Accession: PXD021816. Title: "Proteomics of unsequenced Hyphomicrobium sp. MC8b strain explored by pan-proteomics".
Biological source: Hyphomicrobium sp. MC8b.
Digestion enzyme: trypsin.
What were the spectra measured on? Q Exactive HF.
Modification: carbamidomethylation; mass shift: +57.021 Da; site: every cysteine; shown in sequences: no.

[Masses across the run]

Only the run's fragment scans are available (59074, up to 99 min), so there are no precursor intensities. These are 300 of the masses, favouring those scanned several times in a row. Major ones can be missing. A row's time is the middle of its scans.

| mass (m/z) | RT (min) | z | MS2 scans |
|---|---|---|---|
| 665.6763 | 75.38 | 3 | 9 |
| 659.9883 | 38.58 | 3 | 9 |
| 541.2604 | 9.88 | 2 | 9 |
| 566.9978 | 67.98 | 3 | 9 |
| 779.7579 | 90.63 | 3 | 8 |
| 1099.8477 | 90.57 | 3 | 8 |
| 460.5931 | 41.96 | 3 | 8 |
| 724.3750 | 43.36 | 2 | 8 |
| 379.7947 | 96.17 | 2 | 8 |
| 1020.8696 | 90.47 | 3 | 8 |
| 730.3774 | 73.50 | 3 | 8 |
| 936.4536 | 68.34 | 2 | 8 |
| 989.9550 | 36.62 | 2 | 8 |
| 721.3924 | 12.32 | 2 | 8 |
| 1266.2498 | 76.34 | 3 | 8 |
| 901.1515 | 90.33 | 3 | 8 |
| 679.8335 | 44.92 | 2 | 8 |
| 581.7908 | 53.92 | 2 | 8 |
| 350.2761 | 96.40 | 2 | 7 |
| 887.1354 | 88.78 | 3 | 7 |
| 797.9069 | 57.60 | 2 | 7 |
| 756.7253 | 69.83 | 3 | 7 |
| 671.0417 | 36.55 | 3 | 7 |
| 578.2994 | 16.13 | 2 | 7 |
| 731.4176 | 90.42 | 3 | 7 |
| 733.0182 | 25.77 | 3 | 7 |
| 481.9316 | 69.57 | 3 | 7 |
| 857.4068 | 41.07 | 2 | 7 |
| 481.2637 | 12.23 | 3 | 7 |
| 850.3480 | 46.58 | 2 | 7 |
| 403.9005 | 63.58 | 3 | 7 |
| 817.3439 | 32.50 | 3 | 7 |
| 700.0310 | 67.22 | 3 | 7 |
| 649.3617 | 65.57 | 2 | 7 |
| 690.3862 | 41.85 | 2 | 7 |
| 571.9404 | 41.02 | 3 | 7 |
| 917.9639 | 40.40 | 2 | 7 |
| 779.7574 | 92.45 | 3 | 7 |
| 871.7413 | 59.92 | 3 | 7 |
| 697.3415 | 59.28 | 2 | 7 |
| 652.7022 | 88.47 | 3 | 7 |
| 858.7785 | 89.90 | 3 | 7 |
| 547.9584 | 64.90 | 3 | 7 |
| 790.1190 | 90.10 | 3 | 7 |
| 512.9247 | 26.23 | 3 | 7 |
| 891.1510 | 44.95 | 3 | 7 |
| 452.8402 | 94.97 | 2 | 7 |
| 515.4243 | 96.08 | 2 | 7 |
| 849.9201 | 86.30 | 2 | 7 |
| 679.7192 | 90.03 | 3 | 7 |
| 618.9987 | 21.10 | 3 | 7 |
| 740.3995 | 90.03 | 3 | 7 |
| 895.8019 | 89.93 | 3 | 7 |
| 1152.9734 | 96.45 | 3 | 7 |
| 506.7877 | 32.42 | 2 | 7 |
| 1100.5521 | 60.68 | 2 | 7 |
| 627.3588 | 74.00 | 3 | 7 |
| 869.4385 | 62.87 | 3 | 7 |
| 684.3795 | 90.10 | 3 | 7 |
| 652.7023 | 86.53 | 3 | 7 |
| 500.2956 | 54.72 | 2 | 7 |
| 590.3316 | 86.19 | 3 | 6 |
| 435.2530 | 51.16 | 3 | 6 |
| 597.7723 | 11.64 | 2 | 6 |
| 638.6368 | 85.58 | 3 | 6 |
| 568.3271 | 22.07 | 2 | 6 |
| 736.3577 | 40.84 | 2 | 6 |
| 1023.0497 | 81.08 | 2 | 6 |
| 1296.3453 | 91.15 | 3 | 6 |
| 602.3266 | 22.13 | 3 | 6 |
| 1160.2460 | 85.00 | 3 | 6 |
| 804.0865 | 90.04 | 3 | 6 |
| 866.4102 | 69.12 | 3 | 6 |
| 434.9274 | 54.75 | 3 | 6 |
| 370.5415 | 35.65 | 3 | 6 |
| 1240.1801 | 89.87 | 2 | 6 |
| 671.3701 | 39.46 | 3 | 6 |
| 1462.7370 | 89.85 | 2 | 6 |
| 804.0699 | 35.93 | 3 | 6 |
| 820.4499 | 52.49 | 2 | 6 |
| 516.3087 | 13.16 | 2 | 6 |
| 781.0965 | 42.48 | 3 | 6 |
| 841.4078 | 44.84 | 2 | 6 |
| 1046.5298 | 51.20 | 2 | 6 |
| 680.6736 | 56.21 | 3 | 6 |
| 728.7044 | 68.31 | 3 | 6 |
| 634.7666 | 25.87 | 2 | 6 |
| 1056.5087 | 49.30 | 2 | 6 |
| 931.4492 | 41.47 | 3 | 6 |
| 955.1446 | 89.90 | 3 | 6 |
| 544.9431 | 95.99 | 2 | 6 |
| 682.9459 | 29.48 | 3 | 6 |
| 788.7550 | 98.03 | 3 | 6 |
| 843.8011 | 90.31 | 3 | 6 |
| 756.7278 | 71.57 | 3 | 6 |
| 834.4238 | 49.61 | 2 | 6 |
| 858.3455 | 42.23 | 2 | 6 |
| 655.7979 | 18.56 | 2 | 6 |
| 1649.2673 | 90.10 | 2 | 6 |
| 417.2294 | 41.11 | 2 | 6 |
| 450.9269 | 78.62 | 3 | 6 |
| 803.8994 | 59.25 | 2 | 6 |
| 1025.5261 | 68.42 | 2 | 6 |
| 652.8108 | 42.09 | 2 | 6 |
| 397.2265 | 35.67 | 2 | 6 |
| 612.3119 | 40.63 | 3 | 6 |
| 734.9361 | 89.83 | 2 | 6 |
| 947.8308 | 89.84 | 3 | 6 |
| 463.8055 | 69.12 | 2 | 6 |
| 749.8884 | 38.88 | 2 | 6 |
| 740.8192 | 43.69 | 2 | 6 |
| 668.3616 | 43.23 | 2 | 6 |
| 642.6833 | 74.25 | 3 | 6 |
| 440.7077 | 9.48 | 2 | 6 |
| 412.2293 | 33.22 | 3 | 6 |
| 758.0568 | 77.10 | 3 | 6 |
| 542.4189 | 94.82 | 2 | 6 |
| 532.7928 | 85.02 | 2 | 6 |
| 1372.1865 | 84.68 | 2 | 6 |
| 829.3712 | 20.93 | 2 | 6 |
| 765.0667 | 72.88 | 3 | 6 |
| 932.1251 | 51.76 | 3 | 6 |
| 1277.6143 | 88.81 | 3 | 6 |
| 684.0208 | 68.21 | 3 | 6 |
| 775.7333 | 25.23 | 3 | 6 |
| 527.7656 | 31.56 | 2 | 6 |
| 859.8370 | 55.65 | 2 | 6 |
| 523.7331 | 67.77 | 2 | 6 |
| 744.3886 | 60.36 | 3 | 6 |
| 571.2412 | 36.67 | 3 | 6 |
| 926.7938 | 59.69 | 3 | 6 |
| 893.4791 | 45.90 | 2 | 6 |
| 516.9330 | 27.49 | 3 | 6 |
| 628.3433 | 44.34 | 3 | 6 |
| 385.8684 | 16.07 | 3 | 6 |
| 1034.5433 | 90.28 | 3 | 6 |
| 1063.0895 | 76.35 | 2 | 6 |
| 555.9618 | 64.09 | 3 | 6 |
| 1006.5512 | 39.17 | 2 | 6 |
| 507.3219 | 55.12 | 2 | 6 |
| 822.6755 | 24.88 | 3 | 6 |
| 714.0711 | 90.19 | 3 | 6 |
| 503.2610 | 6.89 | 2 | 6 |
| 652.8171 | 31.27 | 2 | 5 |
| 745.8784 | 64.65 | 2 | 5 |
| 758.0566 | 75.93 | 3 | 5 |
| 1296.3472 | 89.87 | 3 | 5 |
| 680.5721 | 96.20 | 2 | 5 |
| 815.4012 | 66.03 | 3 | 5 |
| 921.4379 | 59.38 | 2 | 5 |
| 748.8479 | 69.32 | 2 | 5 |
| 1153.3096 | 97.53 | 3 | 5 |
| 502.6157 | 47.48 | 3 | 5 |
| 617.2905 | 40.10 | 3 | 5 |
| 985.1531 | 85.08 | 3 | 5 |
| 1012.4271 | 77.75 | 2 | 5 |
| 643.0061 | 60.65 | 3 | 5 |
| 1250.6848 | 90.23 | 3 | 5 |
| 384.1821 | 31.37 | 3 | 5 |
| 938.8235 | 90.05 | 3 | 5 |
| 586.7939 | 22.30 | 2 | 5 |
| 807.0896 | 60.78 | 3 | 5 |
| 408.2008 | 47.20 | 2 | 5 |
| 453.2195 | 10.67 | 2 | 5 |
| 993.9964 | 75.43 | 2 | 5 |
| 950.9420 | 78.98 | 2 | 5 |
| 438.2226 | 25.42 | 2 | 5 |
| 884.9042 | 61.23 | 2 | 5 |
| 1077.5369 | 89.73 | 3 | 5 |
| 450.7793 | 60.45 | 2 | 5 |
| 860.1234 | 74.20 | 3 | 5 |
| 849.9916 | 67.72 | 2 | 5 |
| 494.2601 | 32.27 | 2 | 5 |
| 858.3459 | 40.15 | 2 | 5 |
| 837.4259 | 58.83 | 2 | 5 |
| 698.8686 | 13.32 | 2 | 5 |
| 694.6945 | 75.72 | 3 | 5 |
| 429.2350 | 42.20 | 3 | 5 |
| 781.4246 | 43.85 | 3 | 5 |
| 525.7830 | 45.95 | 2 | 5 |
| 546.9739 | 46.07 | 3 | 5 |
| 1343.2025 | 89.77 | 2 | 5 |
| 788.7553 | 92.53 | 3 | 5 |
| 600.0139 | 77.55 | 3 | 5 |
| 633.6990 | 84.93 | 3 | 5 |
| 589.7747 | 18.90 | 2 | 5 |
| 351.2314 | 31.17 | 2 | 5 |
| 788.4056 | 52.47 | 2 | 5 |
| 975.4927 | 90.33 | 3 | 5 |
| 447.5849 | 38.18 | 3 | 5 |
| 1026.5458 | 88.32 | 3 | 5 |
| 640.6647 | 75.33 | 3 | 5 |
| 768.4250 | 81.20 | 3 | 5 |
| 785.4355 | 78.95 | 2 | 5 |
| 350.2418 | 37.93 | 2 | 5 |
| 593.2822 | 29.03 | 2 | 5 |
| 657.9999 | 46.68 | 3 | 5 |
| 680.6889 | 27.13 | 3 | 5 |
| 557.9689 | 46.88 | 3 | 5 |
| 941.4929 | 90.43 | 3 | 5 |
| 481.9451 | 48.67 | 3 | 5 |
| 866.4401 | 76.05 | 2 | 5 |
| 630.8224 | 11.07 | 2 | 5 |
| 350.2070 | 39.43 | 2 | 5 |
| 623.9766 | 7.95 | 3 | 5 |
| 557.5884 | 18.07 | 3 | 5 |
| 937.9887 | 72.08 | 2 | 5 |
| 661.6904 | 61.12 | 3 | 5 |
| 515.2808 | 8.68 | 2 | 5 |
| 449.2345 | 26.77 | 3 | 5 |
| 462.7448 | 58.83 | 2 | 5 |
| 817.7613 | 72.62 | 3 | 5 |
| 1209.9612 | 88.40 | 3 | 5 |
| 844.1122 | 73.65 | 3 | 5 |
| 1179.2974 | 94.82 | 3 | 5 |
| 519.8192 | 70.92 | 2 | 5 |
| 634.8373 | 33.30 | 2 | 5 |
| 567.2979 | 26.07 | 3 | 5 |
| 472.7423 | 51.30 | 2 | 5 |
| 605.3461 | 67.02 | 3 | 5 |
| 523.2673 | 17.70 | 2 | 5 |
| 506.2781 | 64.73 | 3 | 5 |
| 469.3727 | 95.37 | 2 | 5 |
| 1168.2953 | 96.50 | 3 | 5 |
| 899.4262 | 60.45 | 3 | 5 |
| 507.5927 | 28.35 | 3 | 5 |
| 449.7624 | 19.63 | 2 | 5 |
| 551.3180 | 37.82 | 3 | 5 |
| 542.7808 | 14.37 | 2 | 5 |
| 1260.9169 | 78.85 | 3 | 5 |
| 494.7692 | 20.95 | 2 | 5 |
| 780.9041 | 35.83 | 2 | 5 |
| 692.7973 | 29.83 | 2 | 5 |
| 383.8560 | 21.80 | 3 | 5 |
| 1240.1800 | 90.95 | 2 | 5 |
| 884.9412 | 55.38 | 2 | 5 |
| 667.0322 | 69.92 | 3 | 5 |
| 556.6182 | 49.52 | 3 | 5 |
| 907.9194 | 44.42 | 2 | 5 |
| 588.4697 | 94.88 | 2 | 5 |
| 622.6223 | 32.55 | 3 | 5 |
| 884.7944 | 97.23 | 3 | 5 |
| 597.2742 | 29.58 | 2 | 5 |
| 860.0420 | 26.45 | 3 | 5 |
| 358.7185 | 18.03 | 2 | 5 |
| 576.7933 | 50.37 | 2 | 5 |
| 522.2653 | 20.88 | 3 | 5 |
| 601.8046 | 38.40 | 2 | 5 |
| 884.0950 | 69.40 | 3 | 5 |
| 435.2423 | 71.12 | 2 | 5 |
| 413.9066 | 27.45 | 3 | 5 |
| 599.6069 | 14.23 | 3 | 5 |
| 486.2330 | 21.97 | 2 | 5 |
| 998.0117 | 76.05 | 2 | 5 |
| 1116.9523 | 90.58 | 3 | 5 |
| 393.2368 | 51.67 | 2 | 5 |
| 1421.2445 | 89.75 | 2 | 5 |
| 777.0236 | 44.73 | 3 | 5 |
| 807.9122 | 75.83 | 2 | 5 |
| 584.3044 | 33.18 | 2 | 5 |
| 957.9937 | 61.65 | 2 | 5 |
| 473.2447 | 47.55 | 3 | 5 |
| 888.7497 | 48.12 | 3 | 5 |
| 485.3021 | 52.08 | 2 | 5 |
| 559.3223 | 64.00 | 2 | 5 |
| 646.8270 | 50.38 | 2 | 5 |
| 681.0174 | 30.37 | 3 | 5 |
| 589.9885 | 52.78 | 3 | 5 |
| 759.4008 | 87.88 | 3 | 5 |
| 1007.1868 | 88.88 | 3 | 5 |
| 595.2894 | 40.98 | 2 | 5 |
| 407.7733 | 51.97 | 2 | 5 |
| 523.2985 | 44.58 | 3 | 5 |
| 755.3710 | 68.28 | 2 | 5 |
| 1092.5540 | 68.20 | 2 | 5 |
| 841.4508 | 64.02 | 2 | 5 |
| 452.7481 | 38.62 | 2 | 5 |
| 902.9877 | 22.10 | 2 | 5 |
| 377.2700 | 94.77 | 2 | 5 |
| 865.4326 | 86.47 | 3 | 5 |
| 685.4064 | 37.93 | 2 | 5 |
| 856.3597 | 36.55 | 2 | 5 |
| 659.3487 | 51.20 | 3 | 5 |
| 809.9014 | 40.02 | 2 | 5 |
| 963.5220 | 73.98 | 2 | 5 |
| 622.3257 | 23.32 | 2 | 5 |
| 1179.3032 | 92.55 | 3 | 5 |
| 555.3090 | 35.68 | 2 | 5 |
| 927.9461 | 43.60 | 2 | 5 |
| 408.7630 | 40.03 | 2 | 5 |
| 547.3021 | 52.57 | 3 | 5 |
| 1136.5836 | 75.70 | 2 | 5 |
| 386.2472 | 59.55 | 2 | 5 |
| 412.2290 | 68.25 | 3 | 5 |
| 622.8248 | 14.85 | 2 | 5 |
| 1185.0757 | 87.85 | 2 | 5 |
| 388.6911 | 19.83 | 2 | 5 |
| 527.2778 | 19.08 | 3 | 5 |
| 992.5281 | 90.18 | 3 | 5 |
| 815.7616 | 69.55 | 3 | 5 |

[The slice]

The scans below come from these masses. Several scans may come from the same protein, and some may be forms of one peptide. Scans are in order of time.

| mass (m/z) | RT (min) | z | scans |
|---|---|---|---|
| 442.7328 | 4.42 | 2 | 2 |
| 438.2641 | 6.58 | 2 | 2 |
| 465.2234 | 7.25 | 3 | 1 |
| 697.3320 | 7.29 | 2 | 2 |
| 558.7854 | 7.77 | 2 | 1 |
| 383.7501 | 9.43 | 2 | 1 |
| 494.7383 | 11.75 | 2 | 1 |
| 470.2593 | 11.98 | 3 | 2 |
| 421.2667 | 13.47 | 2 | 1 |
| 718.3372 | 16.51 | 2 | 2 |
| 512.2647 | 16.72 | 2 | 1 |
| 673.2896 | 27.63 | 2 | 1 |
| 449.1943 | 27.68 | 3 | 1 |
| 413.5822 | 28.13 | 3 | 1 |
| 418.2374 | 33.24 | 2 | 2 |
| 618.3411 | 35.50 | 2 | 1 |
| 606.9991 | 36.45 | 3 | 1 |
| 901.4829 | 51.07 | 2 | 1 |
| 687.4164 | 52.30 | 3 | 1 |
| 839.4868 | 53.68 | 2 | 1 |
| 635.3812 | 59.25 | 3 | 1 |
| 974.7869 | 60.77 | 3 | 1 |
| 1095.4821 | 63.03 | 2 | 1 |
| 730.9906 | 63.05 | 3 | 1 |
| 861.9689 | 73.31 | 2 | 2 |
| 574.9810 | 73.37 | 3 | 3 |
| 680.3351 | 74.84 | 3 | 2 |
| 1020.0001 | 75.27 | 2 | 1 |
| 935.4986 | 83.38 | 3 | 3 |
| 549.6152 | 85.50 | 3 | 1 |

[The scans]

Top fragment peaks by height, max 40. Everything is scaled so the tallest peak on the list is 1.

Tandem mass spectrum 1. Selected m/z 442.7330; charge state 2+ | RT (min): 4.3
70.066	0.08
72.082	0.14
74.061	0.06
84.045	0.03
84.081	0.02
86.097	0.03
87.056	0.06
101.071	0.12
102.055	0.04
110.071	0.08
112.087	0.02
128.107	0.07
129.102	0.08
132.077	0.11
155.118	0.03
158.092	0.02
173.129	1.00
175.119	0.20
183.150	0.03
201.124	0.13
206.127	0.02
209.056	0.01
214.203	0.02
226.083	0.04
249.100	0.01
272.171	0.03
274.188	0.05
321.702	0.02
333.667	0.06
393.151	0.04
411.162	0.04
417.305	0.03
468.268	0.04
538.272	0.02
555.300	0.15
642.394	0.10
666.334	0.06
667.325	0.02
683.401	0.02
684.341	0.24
Peptide call: TVESGHVR
Assignment confidence: almost certain
Source protein: Translation initiation factor IF-2 (infB, N0B8Q3, Hyphomicrobium denitrificans)
Peak annotations: {"72.082": "Imm-V", "74.061": "a1", "84.045": "Imm-E-H2O", "102.055": "Imm-E", "110.071": "Imm-H", "112.087": "Imm-R-NH3", "158.092": "y1-NH3", "173.129": "a2", "175.119": "y1", "201.124": "b2", "274.188": "y2", "333.667": "y6-H2O^2", "411.162": "internal-ESGH", "468.268": "y4", "538.272": "y5-NH3", "555.300": "y5", "666.334": "y6-H2O", "684.341": "y6"}

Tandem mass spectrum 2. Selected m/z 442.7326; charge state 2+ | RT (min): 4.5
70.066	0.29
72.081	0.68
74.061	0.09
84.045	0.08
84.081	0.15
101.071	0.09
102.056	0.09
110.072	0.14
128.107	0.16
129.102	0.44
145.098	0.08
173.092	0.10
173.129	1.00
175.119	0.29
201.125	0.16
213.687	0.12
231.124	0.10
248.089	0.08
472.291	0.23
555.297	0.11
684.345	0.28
The same precursor as scan 1 and at about the same time. The peaks in common include scan 1's b2, y1, y5 and y6.
Peptide call: TVESGHVR
Assignment confidence: highly likely
Source protein: Translation initiation factor IF-2 (infB, N0B8Q3, Hyphomicrobium denitrificans)
Peak annotations: {"72.081": "Imm-V", "74.061": "a1", "84.045": "Imm-E-H2O", "102.056": "Imm-E", "110.072": "Imm-H", "173.129": "a2", "175.119": "y1", "201.125": "b2", "555.297": "y5", "684.345": "y6"}

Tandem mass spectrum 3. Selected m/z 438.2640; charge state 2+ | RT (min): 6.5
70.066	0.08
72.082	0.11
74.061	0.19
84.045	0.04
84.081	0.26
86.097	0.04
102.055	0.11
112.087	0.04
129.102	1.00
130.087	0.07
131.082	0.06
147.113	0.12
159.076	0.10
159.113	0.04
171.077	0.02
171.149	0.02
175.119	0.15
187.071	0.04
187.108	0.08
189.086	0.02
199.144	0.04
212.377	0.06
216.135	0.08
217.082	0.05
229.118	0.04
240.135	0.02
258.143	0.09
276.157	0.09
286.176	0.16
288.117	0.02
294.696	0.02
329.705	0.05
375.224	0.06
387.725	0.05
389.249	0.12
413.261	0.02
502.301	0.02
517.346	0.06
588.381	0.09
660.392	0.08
Peptide call: SKSVVVEK
Assignment confidence: more likely than not
Source protein: Translation initiation factor IF-2 (infB, N0B8Q3, Hyphomicrobium denitrificans), if the peptide is right
Peak annotations: {"72.082": "Imm-V", "84.045": "Imm-E-H2O", "84.081": "Imm-K-NH3", "102.055": "Imm-E", "129.102": "y1-H2O", "130.087": "y1-NH3", "147.113": "y1", "216.135": "b2", "258.143": "y2-H2O", "276.157": "y2", "375.224": "y3", "660.392": "y6"}

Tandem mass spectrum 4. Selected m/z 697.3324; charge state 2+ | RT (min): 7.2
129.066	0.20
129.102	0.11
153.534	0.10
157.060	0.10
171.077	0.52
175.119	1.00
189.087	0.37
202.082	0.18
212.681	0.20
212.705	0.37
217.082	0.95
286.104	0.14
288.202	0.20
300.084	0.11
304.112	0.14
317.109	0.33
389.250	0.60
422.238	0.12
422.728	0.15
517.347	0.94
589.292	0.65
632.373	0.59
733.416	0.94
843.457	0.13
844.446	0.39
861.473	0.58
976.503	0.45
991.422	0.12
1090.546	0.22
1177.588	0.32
Peptide call: TDSNDQTDKTIR
Assignment confidence: almost certain
Source protein: Translation initiation factor IF-2 (infB, N0B8Q3, Hyphomicrobium denitrificans)
Peak annotations: {"175.119": "y1", "189.087": "a2", "202.082": "internal-SN", "217.082": "b2", "286.104": "b3-H2O", "288.202": "y2", "304.112": "b3", "317.109": "internal-DSN", "389.250": "y3", "422.238": "y7-H2O^2", "422.728": "y7-NH3^2", "517.347": "y4", "589.292": "y10^2", "632.373": "y5", "733.416": "y6", "843.457": "y7-H2O", "844.446": "y7-NH3", "861.473": "y7", "976.503": "y8", "1090.546": "y9", "1177.588": "y10"}

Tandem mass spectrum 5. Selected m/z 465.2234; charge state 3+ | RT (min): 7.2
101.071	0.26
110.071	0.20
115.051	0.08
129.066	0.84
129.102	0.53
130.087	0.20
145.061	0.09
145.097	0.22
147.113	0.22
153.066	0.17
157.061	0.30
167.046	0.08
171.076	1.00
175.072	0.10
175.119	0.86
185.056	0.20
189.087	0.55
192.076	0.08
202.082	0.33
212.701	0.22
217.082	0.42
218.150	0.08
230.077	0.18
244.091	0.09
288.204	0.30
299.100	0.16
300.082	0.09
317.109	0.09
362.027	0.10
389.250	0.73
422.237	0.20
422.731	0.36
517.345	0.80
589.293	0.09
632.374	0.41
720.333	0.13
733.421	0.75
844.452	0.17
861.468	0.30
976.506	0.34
Same neutral mass as scan 4, in a different charge state and at about the same time. The peaks in common include that scan's y1, y2, y3, y4, y5, y6, y8 and y10^2.
Peptide call: TDSNDQTDKTIR
Assignment confidence: almost certain
Source protein: Translation initiation factor IF-2 (infB, N0B8Q3, Hyphomicrobium denitrificans)
Peak annotations: {"101.071": "Imm-Q", "175.119": "y1", "189.087": "a2", "202.082": "internal-SN", "217.082": "b2", "230.077": "internal-ND", "244.091": "internal-DQ", "288.204": "y2", "299.100": "internal-DSN-H2O", "317.109": "internal-DSN", "389.250": "y3", "422.237": "y7-H2O^2", "422.731": "y7-NH3^2", "517.345": "y4", "589.293": "y10^2", "632.374": "y5", "733.421": "y6", "844.452": "y7-NH3", "976.506": "y8"}

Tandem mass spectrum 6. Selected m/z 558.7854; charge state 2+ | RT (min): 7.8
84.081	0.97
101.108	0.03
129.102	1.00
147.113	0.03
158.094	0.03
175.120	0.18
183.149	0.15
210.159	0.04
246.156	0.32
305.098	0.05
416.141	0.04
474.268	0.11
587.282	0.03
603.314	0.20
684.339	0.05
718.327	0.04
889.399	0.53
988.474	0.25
Peptide call: KVGNDEVEAR
Assignment confidence: almost certain
Source protein: Translation initiation factor IF-2 (infB, N0B8Q3, Hyphomicrobium denitrificans)
Peak annotations: {"84.081": "Imm-K-NH3", "101.108": "a1", "158.094": "y1-NH3", "175.120": "y1", "210.159": "b2-H2O", "246.156": "y2", "416.141": "internal-GNDE", "474.268": "y4", "603.314": "y5", "718.327": "y6", "889.399": "y8", "988.474": "y9"}

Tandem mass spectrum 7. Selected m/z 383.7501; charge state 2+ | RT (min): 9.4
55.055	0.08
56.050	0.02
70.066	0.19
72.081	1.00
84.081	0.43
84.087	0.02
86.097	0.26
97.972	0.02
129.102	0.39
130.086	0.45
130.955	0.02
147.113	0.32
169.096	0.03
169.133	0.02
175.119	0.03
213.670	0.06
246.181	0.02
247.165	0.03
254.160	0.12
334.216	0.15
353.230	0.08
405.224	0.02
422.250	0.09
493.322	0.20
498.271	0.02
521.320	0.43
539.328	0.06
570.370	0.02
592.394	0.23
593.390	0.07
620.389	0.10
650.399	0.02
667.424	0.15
Peptide call: VPRPAVK
Assignment confidence: highly likely
Source protein: Translation initiation factor IF-2 (infB, N0B8Q3, Hyphomicrobium denitrificans)
Peak annotations: {"70.066": "Imm-P", "72.081": "Imm-V", "84.081": "Imm-K-NH3", "129.102": "y1-H2O", "130.086": "y1-NH3", "147.113": "y1", "169.096": "internal-PA", "169.133": "a2", "246.181": "y2", "254.160": "internal-PR", "334.216": "y6^2", "353.230": "b3", "422.250": "internal-PRPA", "493.322": "a5", "521.320": "b5", "570.370": "y5", "592.394": "a6", "620.389": "b6", "650.399": "y6-NH3", "667.424": "y6"}

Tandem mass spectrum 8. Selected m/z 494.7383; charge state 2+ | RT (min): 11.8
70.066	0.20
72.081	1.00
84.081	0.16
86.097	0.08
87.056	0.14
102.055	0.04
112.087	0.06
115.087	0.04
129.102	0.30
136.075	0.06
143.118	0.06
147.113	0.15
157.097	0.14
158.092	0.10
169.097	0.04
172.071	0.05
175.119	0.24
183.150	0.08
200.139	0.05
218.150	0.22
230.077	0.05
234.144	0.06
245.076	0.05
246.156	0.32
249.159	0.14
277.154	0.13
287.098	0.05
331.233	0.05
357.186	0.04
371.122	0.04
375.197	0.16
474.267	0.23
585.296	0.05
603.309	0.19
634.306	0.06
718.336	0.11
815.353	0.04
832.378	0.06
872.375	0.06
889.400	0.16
Against scan 6, this peptide measures about 128.09 Da lighter. The peaks in common include that scan's y1, y2, y4, y5, y6 and y8.
Peptide call: VGNDEVEAR
Assignment confidence: almost certain
Source protein: Translation initiation factor IF-2 (infB, N0B8Q3, Hyphomicrobium denitrificans)
Peak annotations: {"72.081": "Imm-V", "87.056": "Imm-N", "102.055": "Imm-E", "112.087": "Imm-R-NH3", "129.102": "a2", "157.097": "b2", "158.092": "y1-NH3", "172.071": "internal-GN", "175.119": "y1", "230.077": "internal-ND", "245.076": "internal-DE", "246.156": "y2", "287.098": "internal-GND", "357.186": "y3-H2O", "375.197": "y3", "474.267": "y4", "585.296": "y5-H2O", "603.309": "y5", "718.336": "y6", "815.353": "y7-NH3", "832.378": "y7", "872.375": "y8-NH3", "889.400": "y8"}

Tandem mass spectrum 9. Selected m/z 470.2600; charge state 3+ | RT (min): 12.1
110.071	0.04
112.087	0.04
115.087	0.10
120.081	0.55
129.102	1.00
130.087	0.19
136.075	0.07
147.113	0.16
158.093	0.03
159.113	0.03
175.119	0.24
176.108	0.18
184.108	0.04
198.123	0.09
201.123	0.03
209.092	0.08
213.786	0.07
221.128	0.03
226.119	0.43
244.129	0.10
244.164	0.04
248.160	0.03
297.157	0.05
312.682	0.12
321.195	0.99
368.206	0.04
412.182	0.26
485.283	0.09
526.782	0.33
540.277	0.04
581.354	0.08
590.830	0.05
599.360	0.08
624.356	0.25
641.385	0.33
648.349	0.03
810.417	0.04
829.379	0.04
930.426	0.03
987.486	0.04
Peptide call: IDKPQADPNRVR
Assignment confidence: highly likely
Source protein: Translation initiation factor IF-2 (infB, N0B8Q3, Hyphomicrobium denitrificans)
Peak annotations: {"112.087": "Imm-R-NH3", "158.093": "y1-NH3", "175.119": "y1", "201.123": "a2", "297.157": "internal-PQA", "312.682": "y5-NH3^2", "321.195": "y5^2", "368.206": "internal-PNR", "412.182": "internal-PQAD", "526.782": "y9^2", "590.830": "y10^2", "624.356": "y5-NH3", "641.385": "y5", "648.349": "y11^2", "810.417": "y7-NH3"}

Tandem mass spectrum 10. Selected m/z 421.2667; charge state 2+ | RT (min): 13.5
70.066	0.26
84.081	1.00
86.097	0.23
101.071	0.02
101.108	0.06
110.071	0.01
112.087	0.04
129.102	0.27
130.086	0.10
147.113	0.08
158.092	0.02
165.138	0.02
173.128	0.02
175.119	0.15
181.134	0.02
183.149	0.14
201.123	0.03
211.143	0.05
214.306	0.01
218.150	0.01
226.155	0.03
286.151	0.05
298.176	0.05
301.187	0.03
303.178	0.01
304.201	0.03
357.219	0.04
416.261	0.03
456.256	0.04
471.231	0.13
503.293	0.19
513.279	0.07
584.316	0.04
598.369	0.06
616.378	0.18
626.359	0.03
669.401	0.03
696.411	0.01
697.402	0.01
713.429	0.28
Peptide call: KPLSLQR
Assignment confidence: almost certain
Source protein: Translation initiation factor IF-2 (infB, N0B8Q3, Hyphomicrobium denitrificans)
Peak annotations: {"70.066": "Imm-P", "84.081": "Imm-K-NH3", "86.097": "Imm-L/I", "101.071": "Imm-Q", "101.108": "a1", "112.087": "Imm-R-NH3", "158.092": "y1-NH3", "173.128": "internal-LS-CO", "175.119": "y1", "183.149": "internal-PL-CO", "201.123": "internal-LS", "211.143": "internal-PL", "226.155": "b2", "286.151": "y2-NH3", "298.176": "internal-PLS", "303.178": "y2", "357.219": "y6^2", "416.261": "y3", "503.293": "y4", "598.369": "y5-H2O", "616.378": "y5", "713.429": "y6"}

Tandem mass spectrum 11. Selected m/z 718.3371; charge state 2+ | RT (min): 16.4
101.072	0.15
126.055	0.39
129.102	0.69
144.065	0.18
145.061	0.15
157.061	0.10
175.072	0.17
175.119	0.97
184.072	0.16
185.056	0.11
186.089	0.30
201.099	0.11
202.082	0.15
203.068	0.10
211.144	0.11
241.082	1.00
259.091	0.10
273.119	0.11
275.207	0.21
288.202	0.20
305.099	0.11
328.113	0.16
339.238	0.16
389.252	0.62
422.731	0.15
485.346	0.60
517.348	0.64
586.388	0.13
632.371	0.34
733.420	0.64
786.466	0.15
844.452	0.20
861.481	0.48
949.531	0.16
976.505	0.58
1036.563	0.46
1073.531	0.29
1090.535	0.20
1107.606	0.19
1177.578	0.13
Relative to scan 4, the neutral mass is about 42.01 Da heavier. The peaks in common include scan 4's y2, y3, y4, y5, y6, y7, y8 and y10. Shifted by that mass: that scan's b2 to 259.091.
Peptide call: (+42.01)-TDSNDQTDKTIR
Assignment confidence: almost certain
Source protein: Translation initiation factor IF-2 (infB, N0B8Q3, Hyphomicrobium denitrificans)
Peak annotations: {"101.072": "Imm-Q", "144.065": "b1", "175.072": "internal-DS-CO", "175.119": "y1", "184.072": "internal-SN-H2O", "185.056": "internal-DS-H2O", "202.082": "internal-SN", "203.068": "internal-DS", "241.082": "b2-H2O", "259.091": "b2", "288.202": "y2", "328.113": "b3-H2O", "389.252": "y3", "422.731": "y7-NH3^2", "517.348": "y4", "632.371": "y5", "733.420": "y6", "844.452": "y7-NH3", "861.481": "y7", "976.505": "y8", "1073.531": "y9-NH3", "1177.578": "y10"}

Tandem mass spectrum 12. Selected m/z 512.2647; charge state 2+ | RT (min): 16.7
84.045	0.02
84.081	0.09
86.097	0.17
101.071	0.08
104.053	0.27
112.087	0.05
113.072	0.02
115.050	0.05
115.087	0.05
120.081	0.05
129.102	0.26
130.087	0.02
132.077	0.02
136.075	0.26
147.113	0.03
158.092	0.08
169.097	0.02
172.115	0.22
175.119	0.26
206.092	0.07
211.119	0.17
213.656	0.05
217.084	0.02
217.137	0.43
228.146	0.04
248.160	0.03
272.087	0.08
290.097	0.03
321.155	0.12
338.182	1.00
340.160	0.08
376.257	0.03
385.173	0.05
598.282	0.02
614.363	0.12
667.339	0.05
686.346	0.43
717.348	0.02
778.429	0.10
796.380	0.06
Peptide call: ARELTDYR
Assignment confidence: almost certain
Source protein: Translation initiation factor IF-2 (infB, N0B8Q3, Hyphomicrobium denitrificans)
Peak annotations: {"84.045": "Imm-E-H2O", "86.097": "Imm-L/I", "112.087": "Imm-R-NH3", "136.075": "Imm-Y", "158.092": "y1-NH3", "175.119": "y1", "211.119": "b2-NH3", "228.146": "b2", "321.155": "y2-NH3", "338.182": "y2", "340.160": "b3-NH3", "667.339": "y5", "686.346": "b6", "796.380": "y6"}

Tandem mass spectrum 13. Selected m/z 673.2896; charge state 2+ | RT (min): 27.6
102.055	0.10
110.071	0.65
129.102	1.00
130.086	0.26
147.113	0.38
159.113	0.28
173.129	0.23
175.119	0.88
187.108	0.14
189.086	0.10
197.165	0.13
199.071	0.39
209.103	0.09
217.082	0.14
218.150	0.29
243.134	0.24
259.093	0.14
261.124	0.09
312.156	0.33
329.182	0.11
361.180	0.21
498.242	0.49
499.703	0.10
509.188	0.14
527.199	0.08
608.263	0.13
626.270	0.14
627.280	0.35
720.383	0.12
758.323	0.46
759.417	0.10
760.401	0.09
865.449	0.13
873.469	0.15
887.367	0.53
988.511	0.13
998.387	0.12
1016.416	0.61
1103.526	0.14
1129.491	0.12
Peptide call: ESIEEMEHADR
Assignment confidence: almost certain
Peak annotations: {"102.055": "a1", "110.071": "Imm-H", "175.119": "y1", "189.086": "a2", "199.071": "b2-H2O", "209.103": "internal-HA", "217.082": "b2", "243.134": "internal-IE", "259.093": "internal-EE", "312.156": "b3-H2O", "361.180": "y3", "498.242": "y4", "499.703": "y8-H2O^2", "627.280": "y5", "758.323": "y6", "887.367": "y7", "998.387": "y8-H2O", "1016.416": "y8", "1129.491": "y9"}

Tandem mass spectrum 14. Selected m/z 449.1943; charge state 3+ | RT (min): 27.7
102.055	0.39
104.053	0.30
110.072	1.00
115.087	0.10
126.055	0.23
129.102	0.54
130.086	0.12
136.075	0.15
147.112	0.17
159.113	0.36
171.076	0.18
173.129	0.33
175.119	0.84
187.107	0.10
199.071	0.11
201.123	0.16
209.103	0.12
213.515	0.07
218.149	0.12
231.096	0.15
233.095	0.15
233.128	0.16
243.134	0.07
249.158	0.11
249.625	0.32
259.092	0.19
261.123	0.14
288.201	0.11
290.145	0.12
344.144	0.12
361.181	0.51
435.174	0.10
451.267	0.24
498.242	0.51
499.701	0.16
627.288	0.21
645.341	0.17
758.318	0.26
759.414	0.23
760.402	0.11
Same neutral mass as scan 13, in a different charge state and at about the same time. Shared peaks include that scan's y1, y3, y4, y5 and y6.
Peptide call: ESIEEMEHADR
Assignment confidence: almost certain
Peak annotations: {"102.055": "a1", "104.053": "Imm-M", "110.072": "Imm-H", "173.129": "internal-SI-CO", "175.119": "y1", "199.071": "b2-H2O", "201.123": "internal-SI", "209.103": "internal-HA", "231.096": "internal-EE-CO", "243.134": "internal-IE", "249.625": "y4^2", "259.092": "internal-EE", "290.145": "y2", "361.181": "y3", "435.174": "y7-H2O^2", "498.242": "y4", "499.701": "y8-H2O^2", "627.288": "y5", "758.318": "y6"}

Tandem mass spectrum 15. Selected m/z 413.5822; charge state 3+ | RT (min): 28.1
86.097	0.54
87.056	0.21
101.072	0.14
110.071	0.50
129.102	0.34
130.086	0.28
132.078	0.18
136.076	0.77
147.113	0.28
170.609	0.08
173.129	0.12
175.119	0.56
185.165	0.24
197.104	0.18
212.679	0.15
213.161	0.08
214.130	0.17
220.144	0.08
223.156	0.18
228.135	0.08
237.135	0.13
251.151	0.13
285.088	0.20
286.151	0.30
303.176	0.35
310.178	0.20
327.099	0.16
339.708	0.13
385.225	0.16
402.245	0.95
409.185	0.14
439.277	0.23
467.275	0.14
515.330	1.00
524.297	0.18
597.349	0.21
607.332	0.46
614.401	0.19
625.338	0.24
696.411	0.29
Peptide call: GRGPVGTVLVQR
Assignment confidence: almost certain
Source protein: Translation initiation factor IF-2 (infB, N0B8Q3, Hyphomicrobium denitrificans)
Peak annotations: {"86.097": "Imm-L/I", "101.072": "Imm-Q", "175.119": "y1", "185.165": "internal-VL-CO", "197.104": "b2-NH3", "213.161": "internal-VL", "214.130": "b2", "228.135": "internal-VQ", "286.151": "y2-NH3", "303.176": "y2", "385.225": "y3-NH3", "402.245": "y3", "439.277": "a5", "467.275": "b5", "515.330": "y4", "524.297": "b6", "597.349": "a7", "607.332": "b7-H2O", "614.401": "y5", "625.338": "b7"}

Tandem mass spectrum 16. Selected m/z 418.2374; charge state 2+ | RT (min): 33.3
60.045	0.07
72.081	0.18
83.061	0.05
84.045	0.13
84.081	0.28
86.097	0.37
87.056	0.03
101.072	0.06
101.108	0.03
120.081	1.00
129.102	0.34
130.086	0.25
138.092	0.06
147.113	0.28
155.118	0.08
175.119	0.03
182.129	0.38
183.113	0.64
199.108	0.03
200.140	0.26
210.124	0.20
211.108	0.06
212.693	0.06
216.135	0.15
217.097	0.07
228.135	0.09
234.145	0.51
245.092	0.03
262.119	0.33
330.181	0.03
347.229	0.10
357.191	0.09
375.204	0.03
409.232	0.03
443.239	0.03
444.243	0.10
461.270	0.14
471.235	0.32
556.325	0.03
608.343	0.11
Peptide call: QVFNISK
Assignment confidence: almost certain
Source protein: Translation initiation factor IF-2 (infB, N0B8Q3, Hyphomicrobium denitrificans)
Peak annotations: {"60.045": "Imm-S", "72.081": "Imm-V", "84.045": "Imm-Q-NH3", "84.081": "Imm-K-NH3", "86.097": "Imm-L/I", "87.056": "Imm-N", "101.072": "a1", "101.108": "Imm-K", "120.081": "Imm-F", "129.102": "y1-H2O", "130.086": "y1-NH3", "147.113": "y1", "200.140": "a2", "210.124": "b2-H2O", "211.108": "b2-NH3", "216.135": "y2-H2O", "228.135": "b2", "234.145": "y2", "262.119": "internal-FN", "347.229": "y3", "357.191": "b3-H2O", "375.204": "b3", "409.232": "prec-H2O^2", "444.243": "y4-NH3", "461.270": "y4", "471.235": "b4-H2O", "608.343": "y5"}

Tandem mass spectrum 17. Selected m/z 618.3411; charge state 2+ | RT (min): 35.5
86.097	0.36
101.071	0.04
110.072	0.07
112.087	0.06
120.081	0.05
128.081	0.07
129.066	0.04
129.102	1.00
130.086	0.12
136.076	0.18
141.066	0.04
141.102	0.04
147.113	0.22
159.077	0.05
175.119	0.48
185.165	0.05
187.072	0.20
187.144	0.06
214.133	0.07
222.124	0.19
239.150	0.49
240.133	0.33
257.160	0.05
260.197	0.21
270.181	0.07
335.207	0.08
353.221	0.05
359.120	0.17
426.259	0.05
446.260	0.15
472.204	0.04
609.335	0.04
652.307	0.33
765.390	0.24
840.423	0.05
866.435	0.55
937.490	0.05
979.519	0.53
Peptide call: QKLTITNFDR
Assignment confidence: almost certain
Source protein: Translation initiation factor IF-2 (infB, N0B8Q3, Hyphomicrobium denitrificans)
Peak annotations: {"86.097": "Imm-L/I", "101.071": "a1", "112.087": "Imm-R-NH3", "120.081": "Imm-F", "175.119": "y1", "239.150": "b2-H2O", "240.133": "b2-NH3", "257.160": "b2", "353.221": "b3-NH3", "609.335": "prec-H2O^2", "652.307": "y5", "765.390": "y6", "866.435": "y7", "979.519": "y8"}

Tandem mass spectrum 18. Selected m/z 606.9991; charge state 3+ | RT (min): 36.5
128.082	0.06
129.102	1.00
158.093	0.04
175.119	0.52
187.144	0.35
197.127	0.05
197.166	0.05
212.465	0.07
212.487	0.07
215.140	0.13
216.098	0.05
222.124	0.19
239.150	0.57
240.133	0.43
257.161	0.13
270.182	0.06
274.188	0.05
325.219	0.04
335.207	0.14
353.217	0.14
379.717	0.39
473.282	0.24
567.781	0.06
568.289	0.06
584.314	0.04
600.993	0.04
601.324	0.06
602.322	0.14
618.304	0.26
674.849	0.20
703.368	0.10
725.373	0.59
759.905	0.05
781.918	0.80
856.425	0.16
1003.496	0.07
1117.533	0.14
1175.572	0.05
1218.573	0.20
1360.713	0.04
Peptide call: QKLTITNFDREAQVR
Assignment confidence: almost certain
Source protein: Translation initiation factor IF-2 (infB, N0B8Q3, Hyphomicrobium denitrificans)
Peak annotations: {"158.093": "y1-NH3", "175.119": "y1", "187.144": "internal-LT-CO", "197.127": "internal-LT-H2O", "215.140": "internal-LT", "216.098": "internal-TN", "239.150": "b2-H2O", "240.133": "b2-NH3", "257.161": "b2", "274.188": "y2", "353.217": "b3-NH3", "379.717": "y6^2", "473.282": "y4", "567.781": "y9^2", "584.314": "y5-H2O", "600.993": "prec-H2O^3", "601.324": "prec-NH3^3", "602.322": "y5", "618.304": "y10^2", "674.849": "y11^2", "725.373": "y12^2", "781.918": "y13^2", "856.425": "y7-NH3", "1003.496": "y8-NH3", "1117.533": "y9-NH3", "1218.573": "y10-NH3"}

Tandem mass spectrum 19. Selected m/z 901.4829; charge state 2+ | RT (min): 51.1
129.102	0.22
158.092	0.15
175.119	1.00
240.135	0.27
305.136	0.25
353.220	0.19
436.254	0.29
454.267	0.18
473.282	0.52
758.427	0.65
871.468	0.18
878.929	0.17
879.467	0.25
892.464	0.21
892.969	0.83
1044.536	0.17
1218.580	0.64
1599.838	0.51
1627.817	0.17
Compared with scan 18, the neutral mass is about 17.02 Da lighter. The peaks in common include that scan's y1 and y4. Shifted by that mass: that scan's b2 to 240.135.
Peptide call: (-17.03)-QKLTITNFDREAQVR
Assignment confidence: highly likely
Source protein: Translation initiation factor IF-2 (infB, N0B8Q3, Hyphomicrobium denitrificans)
Peak annotations: {"158.092": "y1-NH3", "175.119": "y1", "240.135": "b2", "353.220": "b3", "436.254": "b4-H2O", "454.267": "b4", "473.282": "y4", "758.427": "y6", "892.464": "prec-H2O^2", "892.969": "prec-NH3^2", "1044.536": "b9", "1218.580": "y10-NH3"}

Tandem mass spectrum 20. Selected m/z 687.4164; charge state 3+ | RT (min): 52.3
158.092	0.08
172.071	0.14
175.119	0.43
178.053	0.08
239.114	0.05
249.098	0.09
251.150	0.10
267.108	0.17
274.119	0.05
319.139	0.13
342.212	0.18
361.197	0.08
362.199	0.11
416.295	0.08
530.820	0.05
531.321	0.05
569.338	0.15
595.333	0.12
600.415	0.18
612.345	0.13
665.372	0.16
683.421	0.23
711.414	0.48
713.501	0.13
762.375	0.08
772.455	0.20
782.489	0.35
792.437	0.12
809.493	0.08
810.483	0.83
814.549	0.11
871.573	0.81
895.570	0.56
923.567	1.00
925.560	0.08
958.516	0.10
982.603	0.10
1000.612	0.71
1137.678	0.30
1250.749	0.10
Peptide call: LLRDNVVIHEGTLAILKR
Assignment confidence: almost certain
Source protein: Translation initiation factor IF-2 (infB, N0B8Q3, Hyphomicrobium denitrificans)
Peak annotations: {"158.092": "y1-NH3", "175.119": "y1", "239.114": "internal-HE-CO", "249.098": "internal-HE-H2O", "251.150": "internal-IH", "267.108": "internal-HE", "416.295": "y3", "530.820": "b9^2", "531.321": "b9^2 13C", "569.338": "y10^2", "595.333": "b10^2", "600.415": "y5", "612.345": "b5", "665.372": "b12-H2O^2", "683.421": "a6", "711.414": "b6", "713.501": "y6", "782.489": "a7", "810.483": "b7", "814.549": "y7", "871.573": "y8", "895.570": "a8", "923.567": "b8", "982.603": "y9-H2O", "1000.612": "y9", "1137.678": "y10", "1250.749": "y11"}

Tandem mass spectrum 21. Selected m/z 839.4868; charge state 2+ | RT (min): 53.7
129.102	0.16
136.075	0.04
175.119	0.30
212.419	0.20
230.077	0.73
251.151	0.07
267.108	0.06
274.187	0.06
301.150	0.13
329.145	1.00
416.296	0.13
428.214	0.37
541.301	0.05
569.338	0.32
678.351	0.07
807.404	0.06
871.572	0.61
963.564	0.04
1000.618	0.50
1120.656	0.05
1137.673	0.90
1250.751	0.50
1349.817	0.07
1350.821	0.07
Compared with scan 20, the neutral mass is about 382.27 Da lighter. Recurring here: that scan's y1, y3, y8, y9, y10, y10^2 and y11. Shifted by that mass: that scan's b5 to 230.077 (b2 here), b6 to 329.145 (b3 here), b7 to 428.214 (b4 here), b8 to 541.301 (b5 here).
Peptide call: DNVVIHEGTLAILKR
Assignment confidence: almost certain
Source protein: Translation initiation factor IF-2 (infB, N0B8Q3, Hyphomicrobium denitrificans)
Peak annotations: {"175.119": "y1", "230.077": "b2", "251.151": "internal-IH", "267.108": "internal-HE", "301.150": "a3", "329.145": "b3", "416.296": "y3", "428.214": "b4", "541.301": "b5", "569.338": "y10^2", "678.351": "b6", "807.404": "b7", "871.572": "y8", "1000.618": "y9", "1120.656": "y10-NH3", "1137.673": "y10", "1250.751": "y11", "1349.817": "y12", "1350.821": "y12 13C"}

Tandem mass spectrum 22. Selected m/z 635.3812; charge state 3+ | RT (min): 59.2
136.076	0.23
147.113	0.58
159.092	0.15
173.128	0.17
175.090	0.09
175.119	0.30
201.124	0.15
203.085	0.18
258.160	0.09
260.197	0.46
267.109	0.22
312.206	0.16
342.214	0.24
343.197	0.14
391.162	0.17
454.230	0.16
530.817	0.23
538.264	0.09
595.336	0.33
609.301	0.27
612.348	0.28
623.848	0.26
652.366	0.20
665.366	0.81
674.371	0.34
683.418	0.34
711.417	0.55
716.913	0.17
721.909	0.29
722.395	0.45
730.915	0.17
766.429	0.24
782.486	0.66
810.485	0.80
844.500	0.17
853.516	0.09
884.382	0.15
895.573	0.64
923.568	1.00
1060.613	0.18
Compared with scan 20, the neutral mass is about 156.11 Da lighter. The peaks in common include that scan's b5, b6, b7, b8, b9^2 and b10^2. Moved by the same mass: that scan's y3 to 260.197 (y2 here).
Peptide call: LLRDNVVIHEGTLAILK
Assignment confidence: almost certain
Source protein: Translation initiation factor IF-2 (infB, N0B8Q3, Hyphomicrobium denitrificans)
Peak annotations: {"147.113": "y1", "260.197": "y2", "267.109": "internal-HE", "343.197": "internal-GTLA", "530.817": "b9^2", "595.336": "b10^2", "612.348": "b5", "623.848": "b11^2", "665.366": "b12-H2O^2", "674.371": "b12^2", "683.418": "a6", "711.417": "b6", "721.909": "b13-H2O^2", "722.395": "b13-NH3^2", "730.915": "b13^2", "766.429": "b14^2", "782.486": "a7", "810.485": "b7", "895.573": "a8", "923.568": "b8", "1060.613": "b9"}

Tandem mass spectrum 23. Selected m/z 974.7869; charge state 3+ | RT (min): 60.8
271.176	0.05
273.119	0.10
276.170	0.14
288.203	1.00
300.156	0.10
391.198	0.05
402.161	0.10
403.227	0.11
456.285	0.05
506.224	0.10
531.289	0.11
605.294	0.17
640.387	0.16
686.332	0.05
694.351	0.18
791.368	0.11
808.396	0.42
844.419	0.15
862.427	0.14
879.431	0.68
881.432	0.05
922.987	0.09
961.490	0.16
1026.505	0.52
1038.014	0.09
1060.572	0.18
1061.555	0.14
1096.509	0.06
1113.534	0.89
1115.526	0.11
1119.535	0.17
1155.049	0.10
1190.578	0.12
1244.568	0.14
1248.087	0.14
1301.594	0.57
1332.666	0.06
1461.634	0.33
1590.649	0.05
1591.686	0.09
Peptide call: FKDDVKEVVAGQECGM(+15.99)SFANYQDIR
Assignment confidence: almost certain
Source protein: Translation initiation factor IF-2 (infB, N0B8Q3, Hyphomicrobium denitrificans)
Peak annotations: {"271.176": "y2-NH3", "276.170": "b2", "288.203": "y2", "391.198": "b3", "403.227": "y3", "456.285": "internal-VKEV", "506.224": "b4", "531.289": "y4", "605.294": "b5", "694.351": "y5", "791.368": "y6-NH3", "808.396": "y6", "844.419": "b7-H2O", "862.427": "b7", "879.431": "y7", "961.490": "b8", "1026.505": "y8", "1060.572": "b9", "1096.509": "y9-NH3", "1113.534": "y9"}

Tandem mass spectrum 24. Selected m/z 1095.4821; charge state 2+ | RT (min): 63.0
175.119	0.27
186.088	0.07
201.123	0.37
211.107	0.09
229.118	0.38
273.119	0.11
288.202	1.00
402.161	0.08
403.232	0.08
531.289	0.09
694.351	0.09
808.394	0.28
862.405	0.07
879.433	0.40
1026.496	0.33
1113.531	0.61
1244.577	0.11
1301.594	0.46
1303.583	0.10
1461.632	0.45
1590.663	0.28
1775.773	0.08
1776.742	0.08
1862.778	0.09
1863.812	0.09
Compared with scan 23, this peptide measures about 732.39 Da lighter. Recurring here: scan 23's y2, y3, y4, y5, y6, y7, y8 and y9.
Peptide call: EVVAGQECGM(+15.99)SFANYQDIR
Assignment confidence: almost certain
Source protein: Translation initiation factor IF-2 (infB, N0B8Q3, Hyphomicrobium denitrificans)
Peak annotations: {"175.119": "y1", "186.088": "internal-GQ", "201.123": "a2", "211.107": "b2-H2O", "229.118": "b2", "288.202": "y2", "403.232": "y3", "531.289": "y4", "694.351": "y5", "808.394": "y6", "862.405": "y7-NH3", "879.433": "y7", "1026.496": "y8", "1113.531": "y9", "1862.778": "y16"}

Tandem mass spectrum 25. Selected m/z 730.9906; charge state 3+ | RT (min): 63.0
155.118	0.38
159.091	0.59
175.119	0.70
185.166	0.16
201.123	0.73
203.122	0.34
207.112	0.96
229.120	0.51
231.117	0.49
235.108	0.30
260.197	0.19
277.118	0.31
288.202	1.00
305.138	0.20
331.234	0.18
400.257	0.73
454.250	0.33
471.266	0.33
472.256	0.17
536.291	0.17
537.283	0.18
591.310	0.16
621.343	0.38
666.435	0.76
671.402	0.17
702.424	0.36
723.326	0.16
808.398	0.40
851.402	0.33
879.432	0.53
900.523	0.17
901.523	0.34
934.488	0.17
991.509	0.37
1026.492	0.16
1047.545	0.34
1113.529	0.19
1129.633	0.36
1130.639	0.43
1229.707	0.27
Peptide call: EVVAGQECGM(+15.99)SFANYQDIR at M+1
Assignment confidence: highly likely
Source protein: Translation initiation factor IF-2 (infB, N0B8Q3, Hyphomicrobium denitrificans)
Peak annotations: {"175.119": "y1", "201.123": "a2", "229.120": "b2", "288.202": "y2", "808.398": "y6", "879.432": "y7", "1026.492": "y8", "1113.529": "y9"}

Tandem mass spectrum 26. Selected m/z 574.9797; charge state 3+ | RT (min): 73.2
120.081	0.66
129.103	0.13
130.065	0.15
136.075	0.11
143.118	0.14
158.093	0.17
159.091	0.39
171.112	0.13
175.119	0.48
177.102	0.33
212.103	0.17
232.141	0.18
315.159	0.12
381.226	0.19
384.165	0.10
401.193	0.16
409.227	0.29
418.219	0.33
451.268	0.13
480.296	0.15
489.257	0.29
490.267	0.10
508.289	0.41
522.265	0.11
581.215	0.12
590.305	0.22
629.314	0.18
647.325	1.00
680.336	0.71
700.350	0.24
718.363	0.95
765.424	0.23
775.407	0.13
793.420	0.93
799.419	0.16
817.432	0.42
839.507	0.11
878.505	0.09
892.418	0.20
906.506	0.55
Peptide call: GTLHVGDIIVAGTAWGR
Assignment confidence: almost certain
Source protein: Translation initiation factor IF-2 (infB, N0B8Q3, Hyphomicrobium denitrificans)
Peak annotations: {"143.118": "internal-VA-CO", "158.093": "y1-NH3", "159.091": "Imm-W", "171.112": "internal-VA", "175.119": "y1", "232.141": "y2", "315.159": "y6-H2O^2", "401.193": "y3-NH3", "418.219": "y3", "451.268": "internal-TLHV", "480.296": "a5", "489.257": "y4", "508.289": "b5", "590.305": "y5", "629.314": "y6-H2O", "647.325": "y6", "680.336": "b7", "700.350": "y7-H2O", "718.363": "y7", "765.424": "a8", "775.407": "b8-H2O", "793.420": "b8", "799.419": "y8-H2O", "817.432": "y8", "878.505": "a9", "906.506": "b9"}

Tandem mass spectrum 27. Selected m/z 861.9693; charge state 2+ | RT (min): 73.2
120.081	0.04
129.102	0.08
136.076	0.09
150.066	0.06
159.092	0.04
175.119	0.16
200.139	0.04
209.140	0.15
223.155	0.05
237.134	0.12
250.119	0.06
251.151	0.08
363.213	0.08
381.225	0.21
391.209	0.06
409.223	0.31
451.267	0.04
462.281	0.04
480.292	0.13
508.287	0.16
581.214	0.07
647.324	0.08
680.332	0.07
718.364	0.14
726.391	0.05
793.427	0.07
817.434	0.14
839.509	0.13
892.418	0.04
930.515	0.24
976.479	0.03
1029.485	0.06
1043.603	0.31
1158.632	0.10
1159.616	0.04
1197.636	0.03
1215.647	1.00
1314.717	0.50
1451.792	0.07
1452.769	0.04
The same neutral mass as scan 26, at another charge and at about the same time. Shared peaks include that scan's b5, b7, b8, y1, y6, y7 and y8.
Peptide call: GTLHVGDIIVAGTAWGR
Assignment confidence: almost certain
Source protein: Translation initiation factor IF-2 (infB, N0B8Q3, Hyphomicrobium denitrificans)
Peak annotations: {"159.092": "Imm-W", "175.119": "y1", "209.140": "internal-HV-CO", "223.155": "internal-LH-CO", "237.134": "internal-HV", "251.151": "internal-LH", "381.225": "a4", "391.209": "b4-H2O", "409.223": "b4", "451.267": "internal-TLHV", "480.292": "a5", "508.287": "b5", "647.324": "y6", "680.332": "b7", "718.364": "y7", "726.391": "y14^2", "793.427": "b8", "817.434": "y8", "930.515": "y9", "1043.603": "y10", "1158.632": "y11", "1197.636": "y12-H2O", "1215.647": "y12", "1314.717": "y13", "1451.792": "y14"}

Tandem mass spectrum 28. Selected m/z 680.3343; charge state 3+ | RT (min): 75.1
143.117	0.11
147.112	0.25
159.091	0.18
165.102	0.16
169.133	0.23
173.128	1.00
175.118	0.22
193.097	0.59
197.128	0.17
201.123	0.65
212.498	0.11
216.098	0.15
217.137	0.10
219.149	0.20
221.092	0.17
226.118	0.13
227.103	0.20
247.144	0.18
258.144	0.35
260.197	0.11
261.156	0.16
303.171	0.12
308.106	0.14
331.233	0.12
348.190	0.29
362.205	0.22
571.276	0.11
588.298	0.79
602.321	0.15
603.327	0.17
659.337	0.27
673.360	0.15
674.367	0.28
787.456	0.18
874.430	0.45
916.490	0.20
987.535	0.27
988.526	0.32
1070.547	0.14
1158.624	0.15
Peptide call: SLFVFCTNPVSQAPETNK
Assignment confidence: almost certain
Peak annotations: {"147.112": "y1", "169.133": "internal-PV-CO", "173.128": "a2", "197.128": "internal-PV", "201.123": "b2", "216.098": "internal-TN", "219.149": "internal-FV-CO", "227.103": "internal-PE", "247.144": "internal-FV", "261.156": "y2", "308.106": "internal-FC", "348.190": "b3", "362.205": "y3", "571.276": "y5-NH3", "588.298": "y5", "659.337": "y6", "874.430": "y8", "1070.547": "y10"}

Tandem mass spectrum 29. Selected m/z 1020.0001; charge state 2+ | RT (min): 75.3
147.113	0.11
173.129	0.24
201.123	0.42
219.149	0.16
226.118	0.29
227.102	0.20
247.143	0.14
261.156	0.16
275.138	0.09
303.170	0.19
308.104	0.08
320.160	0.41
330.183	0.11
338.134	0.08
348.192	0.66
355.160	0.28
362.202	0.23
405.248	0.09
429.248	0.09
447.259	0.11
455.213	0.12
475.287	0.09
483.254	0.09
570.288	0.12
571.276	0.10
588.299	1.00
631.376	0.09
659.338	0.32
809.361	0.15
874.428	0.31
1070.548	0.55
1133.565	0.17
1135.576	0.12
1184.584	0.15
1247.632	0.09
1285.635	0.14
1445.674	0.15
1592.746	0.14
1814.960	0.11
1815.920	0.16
The same neutral mass as scan 28, in a different charge state and at about the same time. Shared peaks include scan 28's b3, y1, y2, y3, y5, y6, y8 and y10.
Peptide call: SLFVFCTNPVSQAPETNK
Assignment confidence: almost certain
Peak annotations: {"147.113": "y1", "173.129": "a2", "201.123": "b2", "219.149": "internal-FV-CO", "227.102": "internal-PE", "247.143": "internal-FV", "261.156": "y2", "308.104": "internal-FC", "330.183": "b3-H2O", "348.192": "b3", "362.202": "y3", "429.248": "b4-H2O", "447.259": "b4", "483.254": "internal-PVSQA", "570.288": "y5-H2O", "571.276": "y5-NH3", "588.299": "y5", "659.338": "y6", "874.428": "y8", "1070.548": "y10", "1184.584": "y11", "1285.635": "y12", "1445.674": "y13", "1592.746": "y14"}

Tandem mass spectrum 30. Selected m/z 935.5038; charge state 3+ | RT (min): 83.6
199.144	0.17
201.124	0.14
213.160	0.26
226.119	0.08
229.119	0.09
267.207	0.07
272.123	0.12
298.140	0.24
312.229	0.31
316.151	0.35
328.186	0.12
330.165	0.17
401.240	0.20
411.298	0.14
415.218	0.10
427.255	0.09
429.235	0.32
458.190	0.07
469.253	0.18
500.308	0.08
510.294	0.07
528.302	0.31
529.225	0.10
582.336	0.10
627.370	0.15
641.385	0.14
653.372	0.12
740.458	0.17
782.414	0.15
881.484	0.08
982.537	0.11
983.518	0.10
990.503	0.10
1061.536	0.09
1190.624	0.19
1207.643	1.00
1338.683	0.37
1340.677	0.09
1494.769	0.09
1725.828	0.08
Peptide call: VTDIVVLVVAADDGVMPQTVEAINHAK
Assignment confidence: almost certain
Source protein: Translation initiation factor IF-2 (infB, N0B8Q3, Hyphomicrobium denitrificans)
Peak annotations: {"199.144": "internal-VV", "201.124": "b2", "213.160": "internal-IV", "226.119": "internal-PQ", "229.119": "internal-DI", "272.123": "internal-DGV", "298.140": "b3-H2O", "312.229": "internal-IVV", "316.151": "b3", "328.186": "internal-DIV", "330.165": "internal-TDI", "401.240": "a4", "411.298": "internal-VVLV", "427.255": "internal-DIVV", "429.235": "b4", "469.253": "y4", "500.308": "a5", "510.294": "b5-H2O", "528.302": "b5", "582.336": "y5", "627.370": "b6", "653.372": "y6", "740.458": "b7", "782.414": "y7", "881.484": "y8", "982.537": "y9", "1190.624": "y11-NH3", "1207.643": "y11", "1338.683": "y12", "1494.769": "y14"}

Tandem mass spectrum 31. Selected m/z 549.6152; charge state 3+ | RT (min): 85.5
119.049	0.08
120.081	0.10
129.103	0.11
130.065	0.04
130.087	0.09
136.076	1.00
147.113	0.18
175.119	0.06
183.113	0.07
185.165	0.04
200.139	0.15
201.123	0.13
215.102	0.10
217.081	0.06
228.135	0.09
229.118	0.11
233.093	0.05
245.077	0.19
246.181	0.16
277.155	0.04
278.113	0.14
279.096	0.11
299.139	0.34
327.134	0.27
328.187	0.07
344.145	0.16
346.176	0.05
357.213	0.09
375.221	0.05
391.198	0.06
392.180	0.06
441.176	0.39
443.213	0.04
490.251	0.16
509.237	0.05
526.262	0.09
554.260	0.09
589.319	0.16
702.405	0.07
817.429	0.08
Peptide call: YYNIIYDLVDEVK
Assignment confidence: almost certain
Source protein: Translation initiation factor IF-2 (infB, N0B8Q3, Hyphomicrobium denitrificans)
Peak annotations: {"129.103": "y1-H2O", "130.087": "y1-NH3", "136.076": "Imm-Y", "147.113": "y1", "200.139": "internal-NI-CO", "201.123": "internal-DL-CO", "215.102": "internal-VD", "217.081": "internal-DE-CO", "228.135": "internal-NI", "229.118": "internal-DL", "245.077": "internal-DE", "246.181": "y2", "277.155": "internal-IY", "278.113": "internal-YN", "279.096": "internal-YD", "299.139": "a2", "327.134": "b2", "328.187": "internal-DLV", "344.145": "internal-VDE", "357.213": "y3-H2O", "375.221": "y3", "391.198": "internal-YNI", "392.180": "internal-IYD", "441.176": "b3", "443.213": "internal-DLVD", "490.251": "y4", "526.262": "a4", "554.260": "b4", "589.319": "y5", "702.405": "y6", "817.429": "y7"}

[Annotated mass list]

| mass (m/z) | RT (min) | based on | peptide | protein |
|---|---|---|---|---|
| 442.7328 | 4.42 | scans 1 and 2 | TVESGHVR | infB |
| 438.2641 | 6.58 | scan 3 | SKSVVVEK (uncertain) | infB, if the peptide is right |
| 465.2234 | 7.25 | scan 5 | TDSNDQTDKTIR | infB |
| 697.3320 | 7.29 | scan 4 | TDSNDQTDKTIR | infB |
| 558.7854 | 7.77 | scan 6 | KVGNDEVEAR | infB |
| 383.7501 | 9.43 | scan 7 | VPRPAVK | infB |
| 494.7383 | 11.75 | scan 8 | VGNDEVEAR | infB |
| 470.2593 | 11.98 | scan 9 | IDKPQADPNRVR | infB |
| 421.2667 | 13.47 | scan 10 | KPLSLQR | infB |
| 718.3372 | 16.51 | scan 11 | (+42.01)-TDSNDQTDKTIR | infB |
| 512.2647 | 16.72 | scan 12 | ARELTDYR | infB |
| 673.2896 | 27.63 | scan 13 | ESIEEMEHADR | - |
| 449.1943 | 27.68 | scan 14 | ESIEEMEHADR | - |
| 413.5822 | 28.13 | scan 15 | GRGPVGTVLVQR | infB |
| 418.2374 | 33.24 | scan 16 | QVFNISK | infB |
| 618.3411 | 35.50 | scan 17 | QKLTITNFDR | infB |
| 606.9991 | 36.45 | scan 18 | QKLTITNFDREAQVR | infB |
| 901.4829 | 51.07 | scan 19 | (-17.03)-QKLTITNFDREAQVR | infB |
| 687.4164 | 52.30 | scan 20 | LLRDNVVIHEGTLAILKR | infB |
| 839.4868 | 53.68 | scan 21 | DNVVIHEGTLAILKR | infB |
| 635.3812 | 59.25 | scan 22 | LLRDNVVIHEGTLAILK | infB |
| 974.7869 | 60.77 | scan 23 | FKDDVKEVVAGQECGM(+15.99)SFANYQDIR | infB |
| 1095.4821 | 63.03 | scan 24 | EVVAGQECGM(+15.99)SFANYQDIR | infB |
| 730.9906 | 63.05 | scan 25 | EVVAGQECGM(+15.99)SFANYQDIR at M+1 | infB |
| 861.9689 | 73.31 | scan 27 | GTLHVGDIIVAGTAWGR | infB |
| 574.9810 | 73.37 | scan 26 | GTLHVGDIIVAGTAWGR | infB |
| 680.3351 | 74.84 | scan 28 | SLFVFCTNPVSQAPETNK | - |
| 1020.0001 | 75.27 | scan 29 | SLFVFCTNPVSQAPETNK | - |
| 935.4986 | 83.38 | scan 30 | VTDIVVLVVAADDGVMPQTVEAINHAK | infB |
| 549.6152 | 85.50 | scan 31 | YYNIIYDLVDEVK | infB |

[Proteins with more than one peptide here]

- Scans 1, 2, 4, 5, 6, 7, 8, 9, 10, 11, 12, 15, 16, 17, 18, 19, 20, 21, 22, 23, 24, 25, 26, 27, 30 and 31: 20 peptides of Translation initiation factor IF-2 (infB, N0B8Q3, Hyphomicrobium denitrificans). These scans cover residues 2-13, 18-32, 271-277, 286-300, 483-509, 522-533, 599-627, 672-679, 732-741, 789-801, 824-830 and 852-894 of its 911 residues. Scan 3 may belong here too.